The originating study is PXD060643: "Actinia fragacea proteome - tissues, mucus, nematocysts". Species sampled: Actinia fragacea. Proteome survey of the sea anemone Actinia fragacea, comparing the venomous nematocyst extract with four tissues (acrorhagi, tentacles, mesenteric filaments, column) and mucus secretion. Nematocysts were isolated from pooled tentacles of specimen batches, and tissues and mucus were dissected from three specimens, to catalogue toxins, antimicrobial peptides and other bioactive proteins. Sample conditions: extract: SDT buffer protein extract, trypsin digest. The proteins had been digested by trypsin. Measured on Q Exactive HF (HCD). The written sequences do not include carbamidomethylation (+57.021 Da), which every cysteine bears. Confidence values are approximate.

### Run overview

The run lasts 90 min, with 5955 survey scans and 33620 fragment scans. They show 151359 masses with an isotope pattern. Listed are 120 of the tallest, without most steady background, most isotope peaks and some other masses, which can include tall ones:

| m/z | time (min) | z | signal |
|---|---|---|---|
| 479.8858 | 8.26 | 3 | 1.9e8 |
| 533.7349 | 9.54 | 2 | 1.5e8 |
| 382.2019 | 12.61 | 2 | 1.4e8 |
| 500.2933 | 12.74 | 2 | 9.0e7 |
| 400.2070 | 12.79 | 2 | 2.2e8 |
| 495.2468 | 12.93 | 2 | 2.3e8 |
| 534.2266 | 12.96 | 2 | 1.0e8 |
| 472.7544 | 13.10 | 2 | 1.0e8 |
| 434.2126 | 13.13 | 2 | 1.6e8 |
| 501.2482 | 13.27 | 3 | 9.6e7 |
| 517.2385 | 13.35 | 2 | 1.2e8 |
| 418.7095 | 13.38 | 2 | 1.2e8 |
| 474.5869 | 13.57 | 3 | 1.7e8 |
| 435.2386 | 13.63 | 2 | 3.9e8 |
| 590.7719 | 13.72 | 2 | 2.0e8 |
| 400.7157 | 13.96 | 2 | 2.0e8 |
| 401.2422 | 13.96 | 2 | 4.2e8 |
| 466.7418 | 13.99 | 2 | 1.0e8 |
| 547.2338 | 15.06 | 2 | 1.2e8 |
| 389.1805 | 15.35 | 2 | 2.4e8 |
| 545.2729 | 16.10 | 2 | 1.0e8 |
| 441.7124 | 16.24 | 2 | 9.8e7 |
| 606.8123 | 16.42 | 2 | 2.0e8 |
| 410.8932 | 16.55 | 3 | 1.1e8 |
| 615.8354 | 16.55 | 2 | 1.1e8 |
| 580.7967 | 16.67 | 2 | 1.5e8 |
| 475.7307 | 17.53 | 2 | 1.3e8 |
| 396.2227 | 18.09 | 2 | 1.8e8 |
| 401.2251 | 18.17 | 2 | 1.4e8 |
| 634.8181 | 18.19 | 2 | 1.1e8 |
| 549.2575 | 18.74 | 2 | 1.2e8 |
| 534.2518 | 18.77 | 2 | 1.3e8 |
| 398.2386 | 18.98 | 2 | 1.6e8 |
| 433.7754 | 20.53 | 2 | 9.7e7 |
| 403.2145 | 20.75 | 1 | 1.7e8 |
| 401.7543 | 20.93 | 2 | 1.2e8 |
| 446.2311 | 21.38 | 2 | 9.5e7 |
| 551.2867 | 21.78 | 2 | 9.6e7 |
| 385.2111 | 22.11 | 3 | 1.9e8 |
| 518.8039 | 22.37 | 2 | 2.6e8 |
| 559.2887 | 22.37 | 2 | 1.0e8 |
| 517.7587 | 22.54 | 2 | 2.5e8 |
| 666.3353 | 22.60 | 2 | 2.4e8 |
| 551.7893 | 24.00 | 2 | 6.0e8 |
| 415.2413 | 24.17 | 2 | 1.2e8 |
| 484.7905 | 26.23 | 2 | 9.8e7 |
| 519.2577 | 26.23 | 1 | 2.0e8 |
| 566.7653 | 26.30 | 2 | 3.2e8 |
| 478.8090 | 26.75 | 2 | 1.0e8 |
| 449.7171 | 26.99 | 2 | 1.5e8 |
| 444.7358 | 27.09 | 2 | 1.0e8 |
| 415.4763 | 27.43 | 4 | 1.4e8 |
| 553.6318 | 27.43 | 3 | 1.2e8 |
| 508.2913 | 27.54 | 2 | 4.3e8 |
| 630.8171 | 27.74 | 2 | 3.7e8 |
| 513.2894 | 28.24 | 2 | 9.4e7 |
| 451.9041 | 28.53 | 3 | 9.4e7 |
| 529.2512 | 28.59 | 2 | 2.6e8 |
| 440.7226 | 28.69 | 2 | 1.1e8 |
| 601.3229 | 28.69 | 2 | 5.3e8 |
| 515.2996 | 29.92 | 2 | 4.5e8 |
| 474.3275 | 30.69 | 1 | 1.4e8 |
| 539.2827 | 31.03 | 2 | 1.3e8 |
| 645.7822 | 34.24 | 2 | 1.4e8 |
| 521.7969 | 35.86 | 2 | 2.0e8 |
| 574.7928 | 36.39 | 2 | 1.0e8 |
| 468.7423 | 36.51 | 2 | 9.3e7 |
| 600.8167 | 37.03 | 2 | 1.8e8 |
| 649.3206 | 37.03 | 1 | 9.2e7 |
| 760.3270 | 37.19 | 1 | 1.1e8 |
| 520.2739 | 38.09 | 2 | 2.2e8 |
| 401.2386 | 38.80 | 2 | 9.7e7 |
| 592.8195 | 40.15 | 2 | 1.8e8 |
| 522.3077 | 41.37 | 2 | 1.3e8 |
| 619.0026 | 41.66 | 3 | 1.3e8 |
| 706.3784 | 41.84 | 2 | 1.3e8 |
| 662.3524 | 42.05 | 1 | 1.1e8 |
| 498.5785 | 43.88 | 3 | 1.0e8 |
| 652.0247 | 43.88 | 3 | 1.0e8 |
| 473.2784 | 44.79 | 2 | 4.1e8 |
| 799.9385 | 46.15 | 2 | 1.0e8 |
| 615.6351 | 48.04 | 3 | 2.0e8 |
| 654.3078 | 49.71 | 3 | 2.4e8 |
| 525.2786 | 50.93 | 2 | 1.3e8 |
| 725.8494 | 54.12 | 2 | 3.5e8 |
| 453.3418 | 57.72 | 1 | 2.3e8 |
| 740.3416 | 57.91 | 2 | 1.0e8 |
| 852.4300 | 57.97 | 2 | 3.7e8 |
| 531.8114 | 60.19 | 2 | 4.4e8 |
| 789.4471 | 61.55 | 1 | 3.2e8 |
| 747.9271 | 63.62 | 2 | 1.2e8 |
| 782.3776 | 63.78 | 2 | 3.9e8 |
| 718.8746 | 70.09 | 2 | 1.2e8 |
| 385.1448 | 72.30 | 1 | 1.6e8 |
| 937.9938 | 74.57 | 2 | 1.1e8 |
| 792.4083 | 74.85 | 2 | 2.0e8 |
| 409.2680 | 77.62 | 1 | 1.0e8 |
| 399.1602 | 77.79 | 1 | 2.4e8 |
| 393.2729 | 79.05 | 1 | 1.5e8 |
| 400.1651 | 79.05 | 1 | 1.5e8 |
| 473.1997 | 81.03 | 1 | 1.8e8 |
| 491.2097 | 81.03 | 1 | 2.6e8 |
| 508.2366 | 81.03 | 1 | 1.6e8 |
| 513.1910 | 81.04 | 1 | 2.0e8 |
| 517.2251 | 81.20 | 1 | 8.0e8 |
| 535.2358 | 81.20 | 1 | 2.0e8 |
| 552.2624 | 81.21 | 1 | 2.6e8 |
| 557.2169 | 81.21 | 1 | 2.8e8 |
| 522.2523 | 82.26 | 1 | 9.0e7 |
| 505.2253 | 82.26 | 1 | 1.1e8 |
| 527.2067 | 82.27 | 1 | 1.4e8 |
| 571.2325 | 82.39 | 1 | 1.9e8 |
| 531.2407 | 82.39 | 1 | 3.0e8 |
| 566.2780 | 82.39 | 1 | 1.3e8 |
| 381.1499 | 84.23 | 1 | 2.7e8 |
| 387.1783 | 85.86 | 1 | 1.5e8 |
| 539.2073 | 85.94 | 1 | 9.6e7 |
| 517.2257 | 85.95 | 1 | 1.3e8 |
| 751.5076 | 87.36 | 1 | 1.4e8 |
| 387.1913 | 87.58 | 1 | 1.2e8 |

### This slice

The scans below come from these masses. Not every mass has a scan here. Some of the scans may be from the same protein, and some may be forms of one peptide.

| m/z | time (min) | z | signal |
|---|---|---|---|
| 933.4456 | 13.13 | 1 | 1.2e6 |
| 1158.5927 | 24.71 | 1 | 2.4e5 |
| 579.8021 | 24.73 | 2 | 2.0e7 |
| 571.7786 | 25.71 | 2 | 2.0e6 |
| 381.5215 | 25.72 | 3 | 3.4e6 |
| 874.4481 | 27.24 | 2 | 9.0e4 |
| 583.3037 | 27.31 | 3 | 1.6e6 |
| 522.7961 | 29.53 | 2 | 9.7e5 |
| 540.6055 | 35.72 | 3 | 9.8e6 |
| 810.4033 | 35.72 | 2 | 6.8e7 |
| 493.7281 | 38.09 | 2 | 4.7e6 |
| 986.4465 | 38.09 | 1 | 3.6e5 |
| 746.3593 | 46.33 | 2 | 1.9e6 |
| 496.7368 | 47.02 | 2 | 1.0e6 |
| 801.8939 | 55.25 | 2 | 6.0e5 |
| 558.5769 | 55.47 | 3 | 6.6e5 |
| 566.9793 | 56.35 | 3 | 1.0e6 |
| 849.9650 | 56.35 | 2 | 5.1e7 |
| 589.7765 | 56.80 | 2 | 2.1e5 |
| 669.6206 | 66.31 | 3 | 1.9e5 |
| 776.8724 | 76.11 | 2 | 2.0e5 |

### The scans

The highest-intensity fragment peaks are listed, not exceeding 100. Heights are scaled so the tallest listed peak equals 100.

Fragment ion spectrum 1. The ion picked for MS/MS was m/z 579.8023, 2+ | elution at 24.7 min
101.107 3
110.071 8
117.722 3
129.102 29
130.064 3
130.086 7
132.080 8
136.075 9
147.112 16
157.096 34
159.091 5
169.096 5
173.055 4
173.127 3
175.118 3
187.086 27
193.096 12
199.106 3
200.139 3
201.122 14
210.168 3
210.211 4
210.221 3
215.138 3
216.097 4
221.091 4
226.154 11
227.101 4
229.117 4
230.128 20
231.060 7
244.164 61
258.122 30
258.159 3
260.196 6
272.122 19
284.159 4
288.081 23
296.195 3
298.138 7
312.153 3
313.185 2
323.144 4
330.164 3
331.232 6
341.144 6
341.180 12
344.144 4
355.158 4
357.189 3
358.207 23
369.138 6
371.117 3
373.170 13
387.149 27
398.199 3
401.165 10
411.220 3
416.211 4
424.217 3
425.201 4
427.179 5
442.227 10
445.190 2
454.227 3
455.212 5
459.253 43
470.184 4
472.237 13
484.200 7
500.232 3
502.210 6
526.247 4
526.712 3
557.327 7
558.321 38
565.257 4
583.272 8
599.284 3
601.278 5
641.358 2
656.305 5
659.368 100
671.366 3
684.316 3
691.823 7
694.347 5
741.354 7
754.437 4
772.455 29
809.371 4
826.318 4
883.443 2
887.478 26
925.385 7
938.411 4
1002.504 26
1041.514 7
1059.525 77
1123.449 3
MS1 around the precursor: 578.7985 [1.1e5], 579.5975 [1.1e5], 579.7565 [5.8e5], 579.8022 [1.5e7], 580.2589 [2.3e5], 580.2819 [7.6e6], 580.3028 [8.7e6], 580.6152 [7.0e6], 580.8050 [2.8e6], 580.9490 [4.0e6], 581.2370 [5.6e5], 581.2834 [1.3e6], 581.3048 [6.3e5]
Peak annotations: 147.112 -> y1 +K | 244.164 -> y2 +P | 358.207 -> y3 +N | 459.253 -> y4 +T | 558.321 -> y5 +V | 659.368 -> y6 +T | 772.455 -> y7 +L | 887.478 -> y8 +D | 1002.504 -> y9 +D | 1059.525 -> y10 +G | 157.096 -> b2 +VG | 272.122 -> b3 +D | 387.149 -> b4 +D | 500.232 -> b5 +L | 601.278 -> b6 +T | 130.086 -> y1-NH3 | 226.154 -> y2-H2O | 341.180 -> y3-NH3 | 442.227 -> y4-NH3 | 641.358 -> y6-H2O | 754.437 -> y7-H2O | 1041.514 -> y10-H2O | 369.138 -> b4-H2O | 583.272 -> b6-H2O | 129.102 -> a2 | 472.237 -> a5 | 173.055 -> int(GD) | 173.127 -> int(TV-CO) | 201.122 -> int(TV) | 215.138 -> int(LT) | 216.097 -> int(TN) | 229.117 -> int(DL) | 231.060 -> int(DD) | 288.081 -> int(GDD) | 312.153 -> int(DLT-H2O) | 330.164 -> int(DLT) | 344.144 -> int(DDL) | 401.165 -> int(GDDL) | 416.211 -> int(TVTN) | 445.190 -> int(DDLT) | 101.107 -> imm(K)
Candidate: VGDDLTVTNPK (firm)

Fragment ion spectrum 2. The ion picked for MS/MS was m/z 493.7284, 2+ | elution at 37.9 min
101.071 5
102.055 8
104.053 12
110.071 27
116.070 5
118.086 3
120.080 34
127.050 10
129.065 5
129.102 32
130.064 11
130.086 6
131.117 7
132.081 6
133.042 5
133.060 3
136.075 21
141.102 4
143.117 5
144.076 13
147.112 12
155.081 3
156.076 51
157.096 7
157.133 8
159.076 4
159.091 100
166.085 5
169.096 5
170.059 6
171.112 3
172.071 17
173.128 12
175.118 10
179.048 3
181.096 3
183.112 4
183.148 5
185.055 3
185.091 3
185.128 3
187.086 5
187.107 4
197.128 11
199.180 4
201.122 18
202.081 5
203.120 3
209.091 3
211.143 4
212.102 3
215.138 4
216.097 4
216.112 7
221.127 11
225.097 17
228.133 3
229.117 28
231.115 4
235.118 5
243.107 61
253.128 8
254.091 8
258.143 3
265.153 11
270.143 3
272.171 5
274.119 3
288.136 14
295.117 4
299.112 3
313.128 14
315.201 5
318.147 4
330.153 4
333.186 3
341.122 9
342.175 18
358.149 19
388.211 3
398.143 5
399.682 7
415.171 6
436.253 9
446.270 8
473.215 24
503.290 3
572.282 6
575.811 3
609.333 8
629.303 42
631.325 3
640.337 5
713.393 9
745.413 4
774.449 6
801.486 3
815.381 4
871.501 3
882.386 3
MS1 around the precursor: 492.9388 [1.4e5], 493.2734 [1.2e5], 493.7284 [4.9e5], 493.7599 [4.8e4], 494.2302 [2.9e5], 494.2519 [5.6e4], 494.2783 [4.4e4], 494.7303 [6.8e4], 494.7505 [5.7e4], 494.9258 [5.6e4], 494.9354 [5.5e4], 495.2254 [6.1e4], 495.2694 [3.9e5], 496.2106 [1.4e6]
Peak annotations: 156.076 -> y1 +H | 243.107 -> y2 +S | 342.175 -> y3 +V | 473.215 -> y4 +M | 572.282 -> y5 +V | 629.303 -> y6 +G | 815.381 -> y7 +W | 172.071 -> b2 +NG | 358.149 -> b3 +W | 415.171 -> b4 +G | 225.097 -> y2-H2O | 341.122 -> b3-NH3 | 398.143 -> b4-NH3 | 144.076 -> a2 | 330.153 -> a3 | 129.102 -> int(GV-CO) | 157.096 -> int(GV) | 169.096 -> int(VS-H2O) | 187.107 -> int(VS) | 203.120 -> int(VM-CO) | 231.115 -> int(VM) | 288.136 -> int(GVM) | 318.147 -> int(MVS) | 104.053 -> imm(M) | 110.071 -> imm(H) | 159.091 -> imm(W)
Candidate: NGWGVMVSH (firm)

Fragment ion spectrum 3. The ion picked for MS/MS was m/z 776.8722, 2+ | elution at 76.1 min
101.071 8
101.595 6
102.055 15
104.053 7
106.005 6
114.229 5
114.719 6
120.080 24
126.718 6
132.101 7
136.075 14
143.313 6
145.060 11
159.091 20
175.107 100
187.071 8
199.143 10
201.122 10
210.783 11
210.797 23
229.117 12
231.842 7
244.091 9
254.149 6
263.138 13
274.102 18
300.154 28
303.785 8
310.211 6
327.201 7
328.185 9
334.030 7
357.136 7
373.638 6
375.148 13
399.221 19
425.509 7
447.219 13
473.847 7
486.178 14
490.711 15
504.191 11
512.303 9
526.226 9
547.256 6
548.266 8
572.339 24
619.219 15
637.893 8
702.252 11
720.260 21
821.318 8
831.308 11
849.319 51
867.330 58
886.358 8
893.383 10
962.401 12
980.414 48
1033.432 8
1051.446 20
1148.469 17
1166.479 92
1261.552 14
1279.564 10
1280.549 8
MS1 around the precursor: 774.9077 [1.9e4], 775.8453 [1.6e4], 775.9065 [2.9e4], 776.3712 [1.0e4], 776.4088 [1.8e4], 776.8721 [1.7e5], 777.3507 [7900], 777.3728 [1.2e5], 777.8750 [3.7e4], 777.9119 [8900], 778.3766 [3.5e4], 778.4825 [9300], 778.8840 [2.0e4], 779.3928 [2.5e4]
Peak annotations: 175.107 -> y2 +VG | 145.060 -> b2 +SG | 274.102 -> b3 +E | 375.148 -> b4 +T | 504.191 -> b5 +E | 619.219 -> b6 +D | 720.260 -> b7 +T | 867.330 -> b8 +F | 980.414 -> b9 +I | 1051.446 -> b10 +A | 1166.479 -> b11 +D | 1279.564 -> b12 +L | 357.136 -> b4-H2O | 486.178 -> b5-H2O | 702.252 -> b7-H2O | 849.319 -> b8-H2O | 962.401 -> b9-H2O | 1033.432 -> b10-H2O | 1148.469 -> b11-H2O | 1261.552 -> b12-H2O | 187.071 -> int(GE) | 199.143 -> int(VV) | 201.122 -> int(DL-CO) | 229.117 -> int(DL) | 300.154 -> int(IAD) | 328.185 -> int(DLV) | 399.221 -> int(ADLV) | 447.219 -> int(FIAD) | 102.055 -> imm(E) | 120.080 -> imm(F)
Candidate: SGETEDTFIADLVVG (firm)

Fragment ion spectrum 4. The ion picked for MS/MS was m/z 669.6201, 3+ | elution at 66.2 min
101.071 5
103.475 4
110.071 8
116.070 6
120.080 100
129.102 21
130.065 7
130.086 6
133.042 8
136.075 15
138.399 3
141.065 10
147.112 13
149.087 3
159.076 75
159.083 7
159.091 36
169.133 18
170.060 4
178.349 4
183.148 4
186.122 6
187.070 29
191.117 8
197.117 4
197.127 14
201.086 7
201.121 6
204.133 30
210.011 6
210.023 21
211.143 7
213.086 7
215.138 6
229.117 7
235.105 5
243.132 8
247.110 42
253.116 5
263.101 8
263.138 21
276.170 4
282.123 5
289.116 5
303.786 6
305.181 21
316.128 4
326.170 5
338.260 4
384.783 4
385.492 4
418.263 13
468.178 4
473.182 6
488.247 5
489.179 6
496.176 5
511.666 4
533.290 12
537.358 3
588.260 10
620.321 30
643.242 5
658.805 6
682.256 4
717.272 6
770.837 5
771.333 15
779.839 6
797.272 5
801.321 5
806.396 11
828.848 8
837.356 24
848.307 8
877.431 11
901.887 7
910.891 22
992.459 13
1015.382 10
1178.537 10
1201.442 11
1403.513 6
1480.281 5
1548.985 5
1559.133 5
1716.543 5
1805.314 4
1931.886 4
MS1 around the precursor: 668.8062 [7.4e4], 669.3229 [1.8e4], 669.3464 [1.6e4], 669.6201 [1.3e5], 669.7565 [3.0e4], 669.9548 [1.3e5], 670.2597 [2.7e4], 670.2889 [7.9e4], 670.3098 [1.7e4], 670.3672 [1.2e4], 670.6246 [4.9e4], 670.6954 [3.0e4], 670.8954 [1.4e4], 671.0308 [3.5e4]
Peak annotations: 147.112 -> y1 +K | 204.133 -> y2 +G | 305.181 -> y3 +T | 418.263 -> y4 +L | 533.290 -> y5 +D | 620.321 -> y6 +S | 806.396 -> y7 +W | 877.431 -> y8 +A | 992.459 -> y9 +D | 1178.537 -> y10 +W | 779.839 -> y13++ +QDH | 837.356 -> y14++ +D | 910.891 -> y15++ +F | 187.070 -> b2 +DA | 1015.382 -> b8 | 1201.442 -> b10 +DA | 129.102 -> y1-H2O | 130.086 -> y1-NH3 | 186.122 -> y2-H2O | 201.121 -> y4-NH3++ | 770.837 -> y13-H2O++ | 771.333 -> y13-NH3++ | 828.848 -> y14-NH3++ | 901.887 -> y15-H2O++ | 316.128 -> b3-H2O | 159.076 -> a2 | 197.127 -> int(LT-H2O) | 215.138 -> int(LT) | 229.117 -> int(DL) | 235.105 -> int(FD-CO) | 263.101 -> int(FD) | 496.176 -> int(DQDH) | 101.071 -> imm(Q) | 110.071 -> imm(H) | 120.080 -> imm(F) | 159.091 -> imm(W)
Candidate: DAFDQDHWDAWSDLTGK (firm)

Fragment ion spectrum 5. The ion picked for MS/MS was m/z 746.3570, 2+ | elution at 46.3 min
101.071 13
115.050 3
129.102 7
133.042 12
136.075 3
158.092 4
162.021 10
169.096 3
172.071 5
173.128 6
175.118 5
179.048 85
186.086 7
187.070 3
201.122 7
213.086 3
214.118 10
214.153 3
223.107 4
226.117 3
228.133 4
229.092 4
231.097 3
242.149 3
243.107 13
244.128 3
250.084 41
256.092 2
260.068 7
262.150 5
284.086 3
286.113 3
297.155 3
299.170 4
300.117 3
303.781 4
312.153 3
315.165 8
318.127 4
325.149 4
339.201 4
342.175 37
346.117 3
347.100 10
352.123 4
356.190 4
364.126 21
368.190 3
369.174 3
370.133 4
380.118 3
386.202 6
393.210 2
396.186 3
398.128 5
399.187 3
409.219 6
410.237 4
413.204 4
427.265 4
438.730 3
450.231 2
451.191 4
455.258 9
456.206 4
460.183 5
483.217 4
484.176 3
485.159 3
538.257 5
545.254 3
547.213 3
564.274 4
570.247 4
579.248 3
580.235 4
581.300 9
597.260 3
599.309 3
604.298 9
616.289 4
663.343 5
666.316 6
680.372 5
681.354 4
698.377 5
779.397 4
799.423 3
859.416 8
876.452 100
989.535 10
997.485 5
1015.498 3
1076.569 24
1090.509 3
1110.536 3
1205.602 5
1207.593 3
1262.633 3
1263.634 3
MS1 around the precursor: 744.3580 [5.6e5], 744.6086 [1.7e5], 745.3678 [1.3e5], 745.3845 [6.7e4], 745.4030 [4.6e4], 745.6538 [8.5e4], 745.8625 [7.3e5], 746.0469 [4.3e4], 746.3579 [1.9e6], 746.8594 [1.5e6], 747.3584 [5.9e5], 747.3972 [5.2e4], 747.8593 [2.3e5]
Peak annotations: 179.048 -> y1 +C | 250.084 -> y2 +A | 364.126 -> y3 +N | 214.118 -> b2 +VN | 342.175 -> b3 +Q | 455.258 -> b4 +I | 599.309 -> b6 +GS | 698.377 -> b7 +V | 799.423 -> b8 +T | 1015.498 -> b10 +ES | 346.117 -> y3-H2O | 347.100 -> y3-NH3 | 460.183 -> y4-NH3 | 547.213 -> y5-NH3 | 325.149 -> b3-NH3 | 581.300 -> b6-H2O | 680.372 -> b7-H2O | 681.354 -> b7-NH3 | 997.485 -> b10-H2O | 427.265 -> a4 | 226.117 -> int(GSV-H2O) | 244.128 -> int(GSV) | 297.155 -> int(SIN-H2O) | 299.170 -> int(QIG) | 300.117 -> int(TES-H2O) | 315.165 -> int(SIN) | 318.127 -> int(TES) | 356.190 -> int(NQI) | 386.202 -> int(QIGS) | 101.071 -> imm(Q) | 133.042 -> imm(C(cam))
Candidate: VNQIGSVTESINAC (firm)

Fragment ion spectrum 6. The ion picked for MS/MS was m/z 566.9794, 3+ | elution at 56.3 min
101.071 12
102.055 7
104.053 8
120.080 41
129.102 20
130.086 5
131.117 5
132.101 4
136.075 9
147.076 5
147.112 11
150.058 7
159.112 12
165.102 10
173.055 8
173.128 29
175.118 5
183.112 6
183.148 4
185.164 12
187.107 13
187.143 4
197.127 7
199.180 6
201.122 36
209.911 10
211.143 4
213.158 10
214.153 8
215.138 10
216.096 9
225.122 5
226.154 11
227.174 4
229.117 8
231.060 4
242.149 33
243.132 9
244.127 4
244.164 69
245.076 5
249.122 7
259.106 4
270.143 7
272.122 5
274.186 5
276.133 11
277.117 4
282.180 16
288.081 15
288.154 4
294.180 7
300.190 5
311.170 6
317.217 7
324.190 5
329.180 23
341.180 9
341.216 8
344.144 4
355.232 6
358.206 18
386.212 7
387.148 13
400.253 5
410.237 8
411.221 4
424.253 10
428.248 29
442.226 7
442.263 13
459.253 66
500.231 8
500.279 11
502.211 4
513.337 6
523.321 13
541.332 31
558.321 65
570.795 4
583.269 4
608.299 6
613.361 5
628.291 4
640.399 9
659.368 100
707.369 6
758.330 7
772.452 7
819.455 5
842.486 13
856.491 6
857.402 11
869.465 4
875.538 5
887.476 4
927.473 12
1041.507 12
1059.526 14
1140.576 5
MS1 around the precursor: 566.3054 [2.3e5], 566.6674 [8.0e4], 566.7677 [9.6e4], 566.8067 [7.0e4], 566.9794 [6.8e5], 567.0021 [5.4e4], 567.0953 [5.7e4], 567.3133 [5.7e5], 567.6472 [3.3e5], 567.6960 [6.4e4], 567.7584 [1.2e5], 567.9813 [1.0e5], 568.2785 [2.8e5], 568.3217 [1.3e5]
Against scan 1, the neutral mass is about 540.33 Da heavier. The peaks in common include that scan's y2, y3, y4, y5, y6, y7, y8 and y10. Moved by the same mass: that scan's b4 to 927.473 (b9 here).
Peak annotations: 147.112 -> y1 +K | 244.164 -> y2 +P | 358.206 -> y3 +N | 459.253 -> y4 +T | 558.321 -> y5 +V | 659.368 -> y6 +T | 772.452 -> y7 +L | 887.476 -> y8 +D | 1059.526 -> y10 +GD | 187.107 -> b2 +VS | 300.190 -> b3 +I | 428.248 -> b4 +Q | 541.332 -> b5 +I | 640.399 -> b6 +V | 927.473 -> b9 +GDD | 129.102 -> y1-H2O | 130.086 -> y1-NH3 | 226.154 -> y2-H2O | 341.180 -> y3-NH3 | 442.226 -> y4-NH3 | 869.465 -> y8-H2O | 1041.507 -> y10-H2O | 1140.576 -> y11-H2O | 570.795 -> y11-H2O++ | 282.180 -> b3-H2O | 410.237 -> b4-H2O | 411.221 -> b4-NH3 | 523.321 -> b5-H2O | 159.112 -> a2 | 400.253 -> a4 | 513.337 -> a5 | 173.055 -> int(GD) | 173.128 -> int(SI-CO) | 183.112 -> int(SI-H2O) | 185.164 -> int(IV-CO) | 187.143 -> int(LT-CO) | 197.127 -> int(LT-H2O) | 201.122 -> int(SI) | 213.158 -> int(IV) | 214.153 -> int(IQ-CO) | 215.138 -> int(LT) | 216.096 -> int(TN) | 229.117 -> int(DL) | 231.060 -> int(DD) | 242.149 -> int(IQ) | 272.122 -> int(VGD) | 288.081 -> int(GDD) | 311.170 -> int(SIQ-H2O) | 329.180 -> int(SIQ) | 341.216 -> int(QIV) | 344.144 -> int(DDL) | 355.232 -> int(IQI) | 387.148 -> int(VGDD) | 442.263 -> int(SIQI) | 101.071 -> imm(Q)
Candidate: VSIQIVGDDLTVTNPK (firm)

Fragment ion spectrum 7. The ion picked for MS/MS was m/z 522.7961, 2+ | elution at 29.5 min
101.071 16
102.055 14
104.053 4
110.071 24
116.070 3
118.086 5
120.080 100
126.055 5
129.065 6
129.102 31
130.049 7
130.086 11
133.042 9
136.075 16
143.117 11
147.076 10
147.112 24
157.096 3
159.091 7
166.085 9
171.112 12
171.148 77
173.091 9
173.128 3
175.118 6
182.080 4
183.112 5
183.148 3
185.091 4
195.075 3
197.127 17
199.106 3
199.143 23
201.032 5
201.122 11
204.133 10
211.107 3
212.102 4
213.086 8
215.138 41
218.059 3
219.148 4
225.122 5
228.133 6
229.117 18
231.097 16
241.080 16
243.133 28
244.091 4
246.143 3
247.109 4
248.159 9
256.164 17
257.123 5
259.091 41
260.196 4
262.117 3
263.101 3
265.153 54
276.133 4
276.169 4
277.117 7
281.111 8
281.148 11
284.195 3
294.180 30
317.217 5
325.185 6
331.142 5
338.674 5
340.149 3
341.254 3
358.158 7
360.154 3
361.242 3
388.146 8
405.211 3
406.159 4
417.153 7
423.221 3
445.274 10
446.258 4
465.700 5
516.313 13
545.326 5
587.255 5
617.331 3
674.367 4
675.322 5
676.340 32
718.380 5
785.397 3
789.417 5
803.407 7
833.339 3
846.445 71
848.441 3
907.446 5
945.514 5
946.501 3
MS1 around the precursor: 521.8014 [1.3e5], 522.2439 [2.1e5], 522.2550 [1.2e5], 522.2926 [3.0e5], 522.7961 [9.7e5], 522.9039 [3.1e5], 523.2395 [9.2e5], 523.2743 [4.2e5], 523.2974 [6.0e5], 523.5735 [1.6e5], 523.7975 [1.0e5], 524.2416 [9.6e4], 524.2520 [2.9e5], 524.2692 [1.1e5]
Peak annotations: 147.112 -> y1 +K | 260.196 -> y2 +I | 445.274 -> y4 +GQ | 516.313 -> y5 +A | 676.340 -> y6 +C | 338.674 -> y6++ | 789.417 -> y7 +L | 846.445 -> y8 +G | 945.514 -> y9 +V | 199.143 -> b2 +VV | 256.164 -> b3 +G | 785.397 -> b8 | 129.102 -> y1-H2O | 130.086 -> y1-NH3 | 171.148 -> a2 | 257.123 -> int(AGQ) | 331.142 -> int(GLC) | 417.153 -> int(CAGQ) | 101.071 -> imm(Q) | 133.042 -> imm(C(cam))
Candidate: VVGLCAGQIK (firm)

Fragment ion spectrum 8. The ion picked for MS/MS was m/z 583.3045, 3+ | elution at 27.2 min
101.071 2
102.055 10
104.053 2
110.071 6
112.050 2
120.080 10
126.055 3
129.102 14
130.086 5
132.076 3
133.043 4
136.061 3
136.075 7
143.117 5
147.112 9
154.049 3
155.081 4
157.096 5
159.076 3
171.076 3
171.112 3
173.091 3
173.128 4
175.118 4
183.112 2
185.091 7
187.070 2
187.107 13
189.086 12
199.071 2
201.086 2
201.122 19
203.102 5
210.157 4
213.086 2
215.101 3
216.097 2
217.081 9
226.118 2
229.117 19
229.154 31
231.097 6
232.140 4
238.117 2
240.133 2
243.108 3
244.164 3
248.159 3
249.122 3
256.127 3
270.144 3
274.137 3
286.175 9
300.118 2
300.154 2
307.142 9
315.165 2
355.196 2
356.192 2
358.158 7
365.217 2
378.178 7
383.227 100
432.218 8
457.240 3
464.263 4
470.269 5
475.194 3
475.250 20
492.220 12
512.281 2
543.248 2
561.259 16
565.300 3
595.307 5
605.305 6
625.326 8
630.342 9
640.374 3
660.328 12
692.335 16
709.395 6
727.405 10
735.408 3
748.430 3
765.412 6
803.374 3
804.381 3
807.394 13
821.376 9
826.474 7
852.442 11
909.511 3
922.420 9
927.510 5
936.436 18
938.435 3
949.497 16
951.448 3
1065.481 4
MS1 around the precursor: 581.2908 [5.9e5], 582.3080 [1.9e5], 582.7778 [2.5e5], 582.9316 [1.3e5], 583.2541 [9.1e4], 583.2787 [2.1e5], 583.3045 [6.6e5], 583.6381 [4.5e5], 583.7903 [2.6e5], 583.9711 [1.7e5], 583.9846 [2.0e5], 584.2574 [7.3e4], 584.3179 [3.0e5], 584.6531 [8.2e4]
Peak annotations: 147.112 -> y1 +K | 307.142 -> y2 +C | 378.178 -> y3 +A | 492.220 -> y4 +N | 605.305 -> y5 +I | 692.335 -> y6 +S | 821.376 -> y7 +E | 922.420 -> y8 +T | 470.269 -> b4 | 640.374 -> b6 +IG | 727.405 -> b7 +S | 826.474 -> b8 +V | 464.263 -> b9++ +T | 129.102 -> y1-H2O | 130.086 -> y1-NH3 | 475.194 -> y4-NH3 | 803.374 -> y7-H2O | 210.157 -> b2-H2O | 709.395 -> b7-H2O | 909.511 -> b9-H2O | 101.071 -> imm(Q) | 102.055 -> imm(E) | 133.043 -> imm(C(cam)) | 804.381 -> y7-H2O M+1
Candidate: KVNQIGSVTESINACK (firm)

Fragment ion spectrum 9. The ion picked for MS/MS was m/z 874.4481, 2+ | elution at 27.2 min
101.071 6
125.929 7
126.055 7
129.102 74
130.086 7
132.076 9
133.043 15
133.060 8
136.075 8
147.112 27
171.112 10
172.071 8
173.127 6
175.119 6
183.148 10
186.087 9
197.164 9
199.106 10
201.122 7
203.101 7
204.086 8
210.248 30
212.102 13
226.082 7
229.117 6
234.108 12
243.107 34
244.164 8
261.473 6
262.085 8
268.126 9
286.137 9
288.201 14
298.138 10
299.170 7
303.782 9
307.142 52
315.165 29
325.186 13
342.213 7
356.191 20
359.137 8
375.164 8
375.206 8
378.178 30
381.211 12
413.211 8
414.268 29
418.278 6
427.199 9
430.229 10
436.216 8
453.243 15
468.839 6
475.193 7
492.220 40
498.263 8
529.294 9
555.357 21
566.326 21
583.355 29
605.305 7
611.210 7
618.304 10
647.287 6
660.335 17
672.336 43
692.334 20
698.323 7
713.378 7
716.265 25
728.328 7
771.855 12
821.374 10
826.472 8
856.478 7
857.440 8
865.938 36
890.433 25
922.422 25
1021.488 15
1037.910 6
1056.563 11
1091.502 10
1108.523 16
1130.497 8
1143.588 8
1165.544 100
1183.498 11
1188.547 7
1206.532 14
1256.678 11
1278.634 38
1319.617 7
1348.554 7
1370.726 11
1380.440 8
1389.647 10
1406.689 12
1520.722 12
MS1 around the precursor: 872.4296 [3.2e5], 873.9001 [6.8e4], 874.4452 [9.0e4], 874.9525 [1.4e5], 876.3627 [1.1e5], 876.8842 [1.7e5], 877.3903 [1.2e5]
Same neutral mass as scan 8, in a different charge state and at about the same time. Shared peaks include scan 8's y1, y2, y3, y4, y5, y6, y7 and y8.
Peak annotations: 147.112 -> y1 +K | 307.142 -> y2 +C | 378.178 -> y3 +A | 492.220 -> y4 +N | 605.305 -> y5 +I | 692.334 -> y6 +S | 821.374 -> y7 +E | 922.422 -> y8 +T | 1021.488 -> y9 +V | 1108.523 -> y10 +S | 1165.544 -> y11 +G | 1278.634 -> y12 +I | 1406.689 -> y13 +Q | 1520.722 -> y14 +N | 342.213 -> b3 +KVN | 583.355 -> b5 +QI | 826.472 -> b8 +GSV | 1056.563 -> b10 +TE | 1143.588 -> b11 +S | 1256.678 -> b12 +I | 1370.726 -> b13 +N | 129.102 -> y1-H2O | 130.086 -> y1-NH3 | 475.193 -> y4-NH3 | 1091.502 -> y10-NH3 | 1389.647 -> y13-NH3 | 325.186 -> b3-NH3 | 453.243 -> b4-NH3 | 566.326 -> b5-NH3 | 555.357 -> a5 | 865.938 -> precursor-NH3++ | 171.112 -> int(IG) | 173.127 -> int(VT-CO) | 186.087 -> int(NA) | 201.122 -> int(VT) | 243.107 -> int(NQ) | 299.170 -> int(QIG) | 315.165 -> int(SIN) | 356.191 -> int(NQI) | 413.211 -> int(NQIG) | 101.071 -> imm(Q) | 133.043 -> imm(C(cam))
Candidate: KVNQIGSVTESINACK (firm)

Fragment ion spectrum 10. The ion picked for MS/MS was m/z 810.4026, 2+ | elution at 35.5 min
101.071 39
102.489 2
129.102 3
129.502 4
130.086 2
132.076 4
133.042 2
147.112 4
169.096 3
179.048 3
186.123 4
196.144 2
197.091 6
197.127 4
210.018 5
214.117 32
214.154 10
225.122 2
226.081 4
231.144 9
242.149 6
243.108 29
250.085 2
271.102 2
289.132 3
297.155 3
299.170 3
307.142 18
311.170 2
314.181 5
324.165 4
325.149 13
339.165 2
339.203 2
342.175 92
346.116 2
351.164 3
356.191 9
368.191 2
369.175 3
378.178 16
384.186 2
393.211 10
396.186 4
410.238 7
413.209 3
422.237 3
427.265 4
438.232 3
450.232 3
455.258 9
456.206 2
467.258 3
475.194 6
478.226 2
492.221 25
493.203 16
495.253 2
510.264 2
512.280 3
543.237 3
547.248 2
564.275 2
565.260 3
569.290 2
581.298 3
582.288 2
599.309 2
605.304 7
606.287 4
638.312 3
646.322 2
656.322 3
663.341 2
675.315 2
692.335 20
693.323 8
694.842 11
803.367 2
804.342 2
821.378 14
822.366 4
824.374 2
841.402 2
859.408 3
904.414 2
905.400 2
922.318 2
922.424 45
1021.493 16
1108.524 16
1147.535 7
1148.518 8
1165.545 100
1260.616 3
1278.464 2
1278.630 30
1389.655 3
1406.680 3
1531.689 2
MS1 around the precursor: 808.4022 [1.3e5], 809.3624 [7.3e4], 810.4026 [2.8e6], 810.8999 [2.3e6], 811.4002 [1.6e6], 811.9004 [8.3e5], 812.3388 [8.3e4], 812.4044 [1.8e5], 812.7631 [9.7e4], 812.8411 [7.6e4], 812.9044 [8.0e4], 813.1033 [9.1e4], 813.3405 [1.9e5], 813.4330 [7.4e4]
Relative to scan 9, the neutral mass is about 128.09 Da lighter. Shared peaks include scan 9's y6, y7, y8, y9, y10, y11, y12 and y13. Moved by the same mass: that scan's b3 to 214.117 (b2 here), b5 to 455.258 (b4 here).
Peak annotations: 147.112 -> y1 +K | 307.142 -> y2 +C | 378.178 -> y3 +A | 492.221 -> y4 +N | 605.304 -> y5 +I | 692.335 -> y6 +S | 821.378 -> y7 +E | 922.424 -> y8 +T | 1021.493 -> y9 +V | 1108.524 -> y10 +S | 1165.545 -> y11 +G | 1278.630 -> y12 +I | 1406.680 -> y13 +Q | 214.117 -> b2 +VN | 342.175 -> b3 +Q | 455.258 -> b4 +I | 512.280 -> b5 +G | 599.309 -> b6 +S | 129.102 -> y1-H2O | 130.086 -> y1-NH3 | 289.132 -> y2-H2O | 475.194 -> y4-NH3 | 675.315 -> y6-NH3 | 803.367 -> y7-H2O | 904.414 -> y8-H2O | 905.400 -> y8-NH3 | 1147.535 -> y11-H2O | 1148.518 -> y11-NH3 | 1260.616 -> y12-H2O | 1389.655 -> y13-NH3 | 694.842 -> y13-H2O++ | 197.091 -> b2-NH3 | 324.165 -> b3-H2O | 325.149 -> b3-NH3 | 438.232 -> b4-NH3 | 495.253 -> b5-NH3 | 581.298 -> b6-H2O | 582.288 -> b6-NH3 | 186.123 -> a2 | 314.181 -> a3 | 427.265 -> a4 | 214.154 -> int(QI-CO) | 242.149 -> int(QI) | 243.108 -> int(NQ) | 299.170 -> int(QIG) | 346.116 -> int(NAC) | 356.191 -> int(NQI) | 413.209 -> int(NQIG) | 101.071 -> imm(Q) | 133.042 -> imm(C(cam))
Candidate: VNQIGSVTESINACK (firm)

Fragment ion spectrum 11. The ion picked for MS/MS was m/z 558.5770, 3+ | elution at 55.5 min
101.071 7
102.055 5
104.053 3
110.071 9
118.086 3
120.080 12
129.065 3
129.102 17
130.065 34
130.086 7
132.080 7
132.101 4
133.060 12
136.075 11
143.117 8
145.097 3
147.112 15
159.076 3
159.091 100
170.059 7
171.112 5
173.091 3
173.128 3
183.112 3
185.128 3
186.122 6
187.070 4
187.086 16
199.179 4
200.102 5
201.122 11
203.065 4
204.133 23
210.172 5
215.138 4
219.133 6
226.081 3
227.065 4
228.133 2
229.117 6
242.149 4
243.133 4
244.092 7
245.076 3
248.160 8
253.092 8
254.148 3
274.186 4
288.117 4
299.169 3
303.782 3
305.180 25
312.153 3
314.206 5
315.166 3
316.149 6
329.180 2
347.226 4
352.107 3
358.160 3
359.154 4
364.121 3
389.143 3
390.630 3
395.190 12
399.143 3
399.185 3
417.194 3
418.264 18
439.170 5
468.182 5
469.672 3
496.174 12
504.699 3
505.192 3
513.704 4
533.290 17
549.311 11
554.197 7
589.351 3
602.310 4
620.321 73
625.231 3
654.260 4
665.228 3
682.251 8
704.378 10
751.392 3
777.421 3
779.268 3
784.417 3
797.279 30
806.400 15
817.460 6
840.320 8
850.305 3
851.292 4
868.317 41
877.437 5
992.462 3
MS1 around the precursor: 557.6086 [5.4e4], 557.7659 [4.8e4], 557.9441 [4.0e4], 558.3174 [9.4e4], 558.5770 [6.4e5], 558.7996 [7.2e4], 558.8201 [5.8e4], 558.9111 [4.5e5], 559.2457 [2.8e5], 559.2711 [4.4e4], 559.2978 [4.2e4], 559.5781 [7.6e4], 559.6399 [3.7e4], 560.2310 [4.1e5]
Relative to scan 4, this peptide measures about 333.13 Da lighter. The peaks in common include that scan's y2, y3, y4, y5, y6, y7, y8 and y9. Shifted by that mass: that scan's b8 to 682.251 (b5 here), b10 to 868.317 (b7 here).
Peak annotations: 147.112 -> y1 +K | 204.133 -> y2 +G | 305.180 -> y3 +T | 418.264 -> y4 +L | 533.290 -> y5 +D | 620.321 -> y6 +S | 806.400 -> y7 +W | 877.437 -> y8 +A | 992.462 -> y9 +D | 244.092 -> b2 +DQ | 496.174 -> b4 +DH | 682.251 -> b5 +W | 797.279 -> b6 +D | 399.143 -> b6++ | 868.317 -> b7 +A | 129.102 -> y1-H2O | 130.086 -> y1-NH3 | 186.122 -> y2-H2O | 201.122 -> y4-NH3++ | 602.310 -> y6-H2O | 395.190 -> y7-NH3++ | 226.081 -> b2-H2O | 227.065 -> b2-NH3 | 665.228 -> b5-NH3 | 779.268 -> b6-H2O | 390.630 -> b6-NH3++ | 850.305 -> b7-H2O | 851.292 -> b7-NH3 | 468.182 -> a4 | 654.260 -> a5 | 840.320 -> a7 | 159.076 -> int(TG) | 187.070 -> int(DA) | 203.065 -> int(SD) | 215.138 -> int(LT) | 229.117 -> int(DL) | 253.092 -> int(DH) | 316.149 -> int(SDL) | 389.143 -> int(WSD) | 417.194 -> int(SDLT) | 439.170 -> int(DHW) | 554.197 -> int(DHWD) | 101.071 -> imm(Q) | 110.071 -> imm(H) | 159.091 -> imm(W)
Candidate: DQDHWDAWSDLTGK (firm)

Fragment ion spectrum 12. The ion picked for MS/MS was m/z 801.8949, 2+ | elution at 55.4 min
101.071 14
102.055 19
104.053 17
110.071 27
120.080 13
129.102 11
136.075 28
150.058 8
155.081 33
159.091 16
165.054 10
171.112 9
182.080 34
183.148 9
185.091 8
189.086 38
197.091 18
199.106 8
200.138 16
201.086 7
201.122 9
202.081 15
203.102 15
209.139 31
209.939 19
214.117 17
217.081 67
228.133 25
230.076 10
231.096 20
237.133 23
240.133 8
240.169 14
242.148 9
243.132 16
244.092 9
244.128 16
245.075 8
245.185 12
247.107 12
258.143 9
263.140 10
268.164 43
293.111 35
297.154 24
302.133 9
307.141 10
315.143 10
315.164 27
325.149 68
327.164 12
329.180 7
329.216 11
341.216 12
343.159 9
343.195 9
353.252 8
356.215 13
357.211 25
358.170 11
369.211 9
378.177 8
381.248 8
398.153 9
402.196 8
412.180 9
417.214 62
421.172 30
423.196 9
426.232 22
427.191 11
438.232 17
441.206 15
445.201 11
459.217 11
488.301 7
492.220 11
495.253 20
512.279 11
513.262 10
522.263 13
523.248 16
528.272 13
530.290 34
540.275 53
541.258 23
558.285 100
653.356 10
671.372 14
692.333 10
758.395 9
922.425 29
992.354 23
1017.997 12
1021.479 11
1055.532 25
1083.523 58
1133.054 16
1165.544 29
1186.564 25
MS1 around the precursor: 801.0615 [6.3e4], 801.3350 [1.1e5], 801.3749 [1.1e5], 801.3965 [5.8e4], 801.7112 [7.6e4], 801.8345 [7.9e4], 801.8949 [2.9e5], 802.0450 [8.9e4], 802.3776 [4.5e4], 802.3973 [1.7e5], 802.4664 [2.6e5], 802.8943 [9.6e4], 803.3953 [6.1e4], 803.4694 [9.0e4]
Peak annotations: 307.141 -> y2 +CK | 378.177 -> y3 +A | 492.220 -> y4 +N | 692.333 -> y6 +SI | 922.425 -> y8 +TE | 1165.544 -> y11 +GSV | 214.117 -> b2 +VN | 325.149 -> b3 +Q[Ammonia-loss] | 438.232 -> b4 +I | 495.253 -> b5 +G | 129.102 -> y1-H2O | 197.091 -> b2-NH3 | 297.154 -> a3 | 102.055 -> imm(E)
Candidate: VNQ[Ammonia-loss]IGSVTESINACK (speculative); or VN[Ammonia-loss]QIGSVTESINACK (speculative)
Same sequence; the site is what is uncertain.

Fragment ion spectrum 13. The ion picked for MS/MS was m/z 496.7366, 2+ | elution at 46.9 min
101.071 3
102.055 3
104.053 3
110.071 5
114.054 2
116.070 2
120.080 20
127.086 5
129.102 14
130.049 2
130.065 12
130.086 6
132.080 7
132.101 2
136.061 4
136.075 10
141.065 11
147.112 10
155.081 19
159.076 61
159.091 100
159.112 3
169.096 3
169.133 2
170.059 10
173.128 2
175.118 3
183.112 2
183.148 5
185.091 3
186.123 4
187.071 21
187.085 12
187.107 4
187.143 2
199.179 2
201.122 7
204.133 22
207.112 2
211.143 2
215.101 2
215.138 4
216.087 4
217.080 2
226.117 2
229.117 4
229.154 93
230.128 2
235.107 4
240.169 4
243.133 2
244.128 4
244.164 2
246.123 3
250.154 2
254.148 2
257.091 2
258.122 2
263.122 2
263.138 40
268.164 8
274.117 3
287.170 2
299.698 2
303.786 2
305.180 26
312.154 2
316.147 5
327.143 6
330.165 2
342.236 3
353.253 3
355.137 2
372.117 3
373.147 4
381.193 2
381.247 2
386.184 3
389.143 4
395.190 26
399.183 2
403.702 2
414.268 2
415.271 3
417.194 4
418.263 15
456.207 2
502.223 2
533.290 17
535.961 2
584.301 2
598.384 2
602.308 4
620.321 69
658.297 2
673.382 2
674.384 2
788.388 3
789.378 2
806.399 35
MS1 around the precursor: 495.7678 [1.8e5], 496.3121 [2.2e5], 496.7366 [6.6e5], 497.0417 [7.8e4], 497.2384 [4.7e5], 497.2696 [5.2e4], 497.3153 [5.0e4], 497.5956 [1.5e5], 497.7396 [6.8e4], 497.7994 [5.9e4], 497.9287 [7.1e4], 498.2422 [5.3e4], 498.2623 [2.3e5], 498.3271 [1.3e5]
Compared with scan 11, this peptide measures about 681.25 Da lighter. The peaks in common include scan 11's y1, y2, y3, y4, y5, y6 and y7. Moved by the same mass: that scan's b7 to 187.071 (b2 here).
Peak annotations: 147.112 -> y1 +K | 204.133 -> y2 +G | 305.180 -> y3 +T | 418.263 -> y4 +L | 533.290 -> y5 +D | 620.321 -> y6 +S | 806.399 -> y7 +W | 403.702 -> y7++ | 187.071 -> b2 +DA | 373.147 -> b3 +W | 129.102 -> y1-H2O | 130.086 -> y1-NH3 | 186.123 -> y2-H2O | 187.107 -> y2-NH3 | 287.170 -> y3-H2O | 201.122 -> y4-NH3++ | 602.308 -> y6-H2O | 788.388 -> y7-H2O | 789.378 -> y7-NH3 | 395.190 -> y7-NH3++ | 355.137 -> b3-H2O | 159.076 -> a2 | 187.143 -> int(LT-CO) | 215.138 -> int(LT) | 229.117 -> int(DL) | 230.128 -> int(AW-CO) | 246.123 -> int(WS-CO) | 258.122 -> int(AW) | 274.117 -> int(WS) | 312.154 -> int(DLT-H2O) | 316.147 -> int(SDL) | 330.165 -> int(DLT) | 389.143 -> int(WSD) | 417.194 -> int(SDLT) | 502.223 -> int(WSDL) | 159.091 -> imm(W)
Candidate: DAWSDLTGK (firm)

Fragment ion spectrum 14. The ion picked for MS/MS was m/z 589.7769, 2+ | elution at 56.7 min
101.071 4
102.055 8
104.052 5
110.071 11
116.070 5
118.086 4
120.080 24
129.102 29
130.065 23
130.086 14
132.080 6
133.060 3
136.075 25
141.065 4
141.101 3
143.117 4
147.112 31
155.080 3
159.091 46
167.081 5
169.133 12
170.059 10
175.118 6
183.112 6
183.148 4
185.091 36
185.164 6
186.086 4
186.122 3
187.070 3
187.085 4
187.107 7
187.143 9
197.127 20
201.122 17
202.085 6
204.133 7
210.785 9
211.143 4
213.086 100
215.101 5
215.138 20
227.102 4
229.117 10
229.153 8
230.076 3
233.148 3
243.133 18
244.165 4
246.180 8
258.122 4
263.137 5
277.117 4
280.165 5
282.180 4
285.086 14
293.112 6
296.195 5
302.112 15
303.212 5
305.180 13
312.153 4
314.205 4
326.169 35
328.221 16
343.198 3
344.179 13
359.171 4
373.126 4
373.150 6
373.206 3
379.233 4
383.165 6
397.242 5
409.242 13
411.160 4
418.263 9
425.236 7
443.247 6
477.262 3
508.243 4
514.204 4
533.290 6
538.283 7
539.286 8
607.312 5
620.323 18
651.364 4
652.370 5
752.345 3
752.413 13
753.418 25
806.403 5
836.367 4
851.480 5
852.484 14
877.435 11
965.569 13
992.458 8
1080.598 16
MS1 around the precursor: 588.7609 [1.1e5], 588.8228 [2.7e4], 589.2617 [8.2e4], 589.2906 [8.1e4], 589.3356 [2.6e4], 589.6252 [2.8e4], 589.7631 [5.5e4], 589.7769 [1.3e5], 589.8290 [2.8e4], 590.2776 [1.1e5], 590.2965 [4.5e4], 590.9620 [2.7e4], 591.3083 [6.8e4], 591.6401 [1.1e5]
Relative to scan 13, this peptide measures about 186.08 Da heavier. Shared peaks include that scan's y1, y2, y3, y4, y5, y6 and y7. Moved by the same mass: that scan's b2 to 373.150 (b3 here).
Peak annotations: 147.112 -> y1 +K | 204.133 -> y2 +G | 305.180 -> y3 +T | 418.263 -> y4 +L | 533.290 -> y5 +D | 620.323 -> y6 +S | 806.403 -> y7 +W | 877.435 -> y8 +A | 992.458 -> y9 +D | 302.112 -> b2 +WD | 373.150 -> b3 +A | 129.102 -> y1-H2O | 130.086 -> y1-NH3 | 186.122 -> y2-H2O | 187.107 -> y2-NH3 | 159.091 -> imm(W)
Candidate: WDAWSDLTGK (firm)

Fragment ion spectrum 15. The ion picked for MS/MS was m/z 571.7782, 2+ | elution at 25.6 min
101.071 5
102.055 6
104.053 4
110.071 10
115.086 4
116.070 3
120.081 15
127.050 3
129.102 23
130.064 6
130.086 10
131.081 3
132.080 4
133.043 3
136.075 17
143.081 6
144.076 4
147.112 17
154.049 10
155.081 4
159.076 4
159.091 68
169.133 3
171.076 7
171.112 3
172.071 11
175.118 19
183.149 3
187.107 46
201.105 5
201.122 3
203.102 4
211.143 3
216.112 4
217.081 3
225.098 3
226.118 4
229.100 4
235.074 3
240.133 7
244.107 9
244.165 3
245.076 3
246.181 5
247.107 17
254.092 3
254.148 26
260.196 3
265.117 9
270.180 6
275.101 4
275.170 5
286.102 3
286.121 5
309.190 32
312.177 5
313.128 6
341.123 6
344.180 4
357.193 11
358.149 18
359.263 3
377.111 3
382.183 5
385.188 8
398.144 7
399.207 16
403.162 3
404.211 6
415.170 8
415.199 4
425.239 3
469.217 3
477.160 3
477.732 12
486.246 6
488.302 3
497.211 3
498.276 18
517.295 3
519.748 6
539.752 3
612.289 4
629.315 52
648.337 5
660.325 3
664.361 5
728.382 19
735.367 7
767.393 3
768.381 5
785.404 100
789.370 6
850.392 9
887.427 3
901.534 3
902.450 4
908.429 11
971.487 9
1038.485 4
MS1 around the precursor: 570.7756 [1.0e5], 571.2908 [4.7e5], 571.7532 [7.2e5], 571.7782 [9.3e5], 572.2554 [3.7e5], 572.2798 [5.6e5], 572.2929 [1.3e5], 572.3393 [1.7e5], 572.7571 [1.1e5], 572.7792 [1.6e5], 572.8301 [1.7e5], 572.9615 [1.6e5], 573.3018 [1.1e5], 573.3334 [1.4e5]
Against scan 2, this peptide measures about 156.10 Da heavier. The peaks in common include that scan's b2, b3 and b4. Moved by the same mass: scan 2's y1 to 312.177 (y2 here), y2 to 399.207 (y3 here), y3 to 498.276 (y4 here), y4 to 629.315 (y5 here), y5 to 728.382 (y6 here).
Peak annotations: 175.118 -> y1 +R | 312.177 -> y2 +H | 399.207 -> y3 +S | 498.276 -> y4 +V | 629.315 -> y5 +M | 728.382 -> y6 +V | 785.404 -> y7 +G | 971.487 -> y8 +W | 486.246 -> y8++ | 172.071 -> b2 +NG | 358.149 -> b3 +W | 415.170 -> b4 +G | 382.183 -> y3-NH3 | 612.289 -> y5-NH3 | 767.393 -> y7-H2O | 768.381 -> y7-NH3 | 477.732 -> y8-NH3++ | 341.123 -> b3-NH3 | 398.144 -> b4-NH3 | 497.211 -> b5-NH3 | 144.076 -> a2 | 187.107 -> int(VS) | 216.112 -> int(GW-CO) | 225.098 -> int(SH) | 244.107 -> int(GW) | 104.053 -> imm(M) | 110.071 -> imm(H) | 159.091 -> imm(W)
Candidate: NGWGVMVSHR (firm)

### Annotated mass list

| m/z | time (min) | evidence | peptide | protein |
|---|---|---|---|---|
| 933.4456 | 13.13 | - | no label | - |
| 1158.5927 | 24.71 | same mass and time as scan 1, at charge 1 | VGDDLTVTNPK | Enolase (A0A6P8I1G4) |
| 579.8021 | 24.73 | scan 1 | VGDDLTVTNPK | Enolase (A0A6P8I1G4) |
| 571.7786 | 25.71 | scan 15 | NGWGVMVSHR | Enolase (A0A6P8I1G4) |
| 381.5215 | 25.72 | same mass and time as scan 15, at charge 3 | NGWGVMVSHR | Enolase (A0A6P8I1G4) |
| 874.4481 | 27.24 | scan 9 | KVNQIGSVTESINACK | Enolase (A0A6P8I1G4) |
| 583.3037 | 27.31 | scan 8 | KVNQIGSVTESINACK | Enolase (A0A6P8I1G4) |
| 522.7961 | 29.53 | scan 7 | VVGLCAGQIK | Enolase (A0A6P8I1G4) |
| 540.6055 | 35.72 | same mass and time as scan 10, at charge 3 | VNQIGSVTESINACK | Enolase (A0A6P8I1G4) |
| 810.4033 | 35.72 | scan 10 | VNQIGSVTESINACK | Enolase (A0A6P8I1G4) |
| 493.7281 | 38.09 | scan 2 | NGWGVMVSH | Enolase (A0A6P8I1G4) |
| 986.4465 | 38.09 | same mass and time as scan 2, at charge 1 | NGWGVMVSH | Enolase (A0A6P8I1G4) |
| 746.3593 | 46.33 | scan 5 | VNQIGSVTESINAC | Enolase (A0A6P8I1G4) |
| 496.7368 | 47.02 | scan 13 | DAWSDLTGK | Enolase (A0A6P8I1G4) |
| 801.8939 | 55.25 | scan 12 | VNQ[Ammonia-loss]IGSVTESINACK (only a guess) | Enolase (A0A6P8I1G4), if the peptide is right |
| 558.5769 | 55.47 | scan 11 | DQDHWDAWSDLTGK | Enolase (A0A6P8I1G4) |
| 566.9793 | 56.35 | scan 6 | VSIQIVGDDLTVTNPK | Enolase (A0A6P8I1G4) |
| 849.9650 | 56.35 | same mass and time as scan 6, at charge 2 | VSIQIVGDDLTVTNPK | Enolase (A0A6P8I1G4) |
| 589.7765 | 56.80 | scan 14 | WDAWSDLTGK | Enolase (A0A6P8I1G4) |
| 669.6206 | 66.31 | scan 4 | DAFDQDHWDAWSDLTGK | Enolase (A0A6P8I1G4) |
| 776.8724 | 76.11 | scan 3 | SGETEDTFIADLVVG | Enolase (A0A6P8I1G4) |

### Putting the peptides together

- Scans 1, 2, 3, 4, 5, 6, 7, 8, 9, 10, 11, 13, 14 and 15: 13 peptides of Enolase (LOC116297526, A0A6P8I1G4, Actinia tenebrosa). These scans cover residues 341-373, 390-405 and 410-441 of its 480 residues. Scan 12 may belong here too.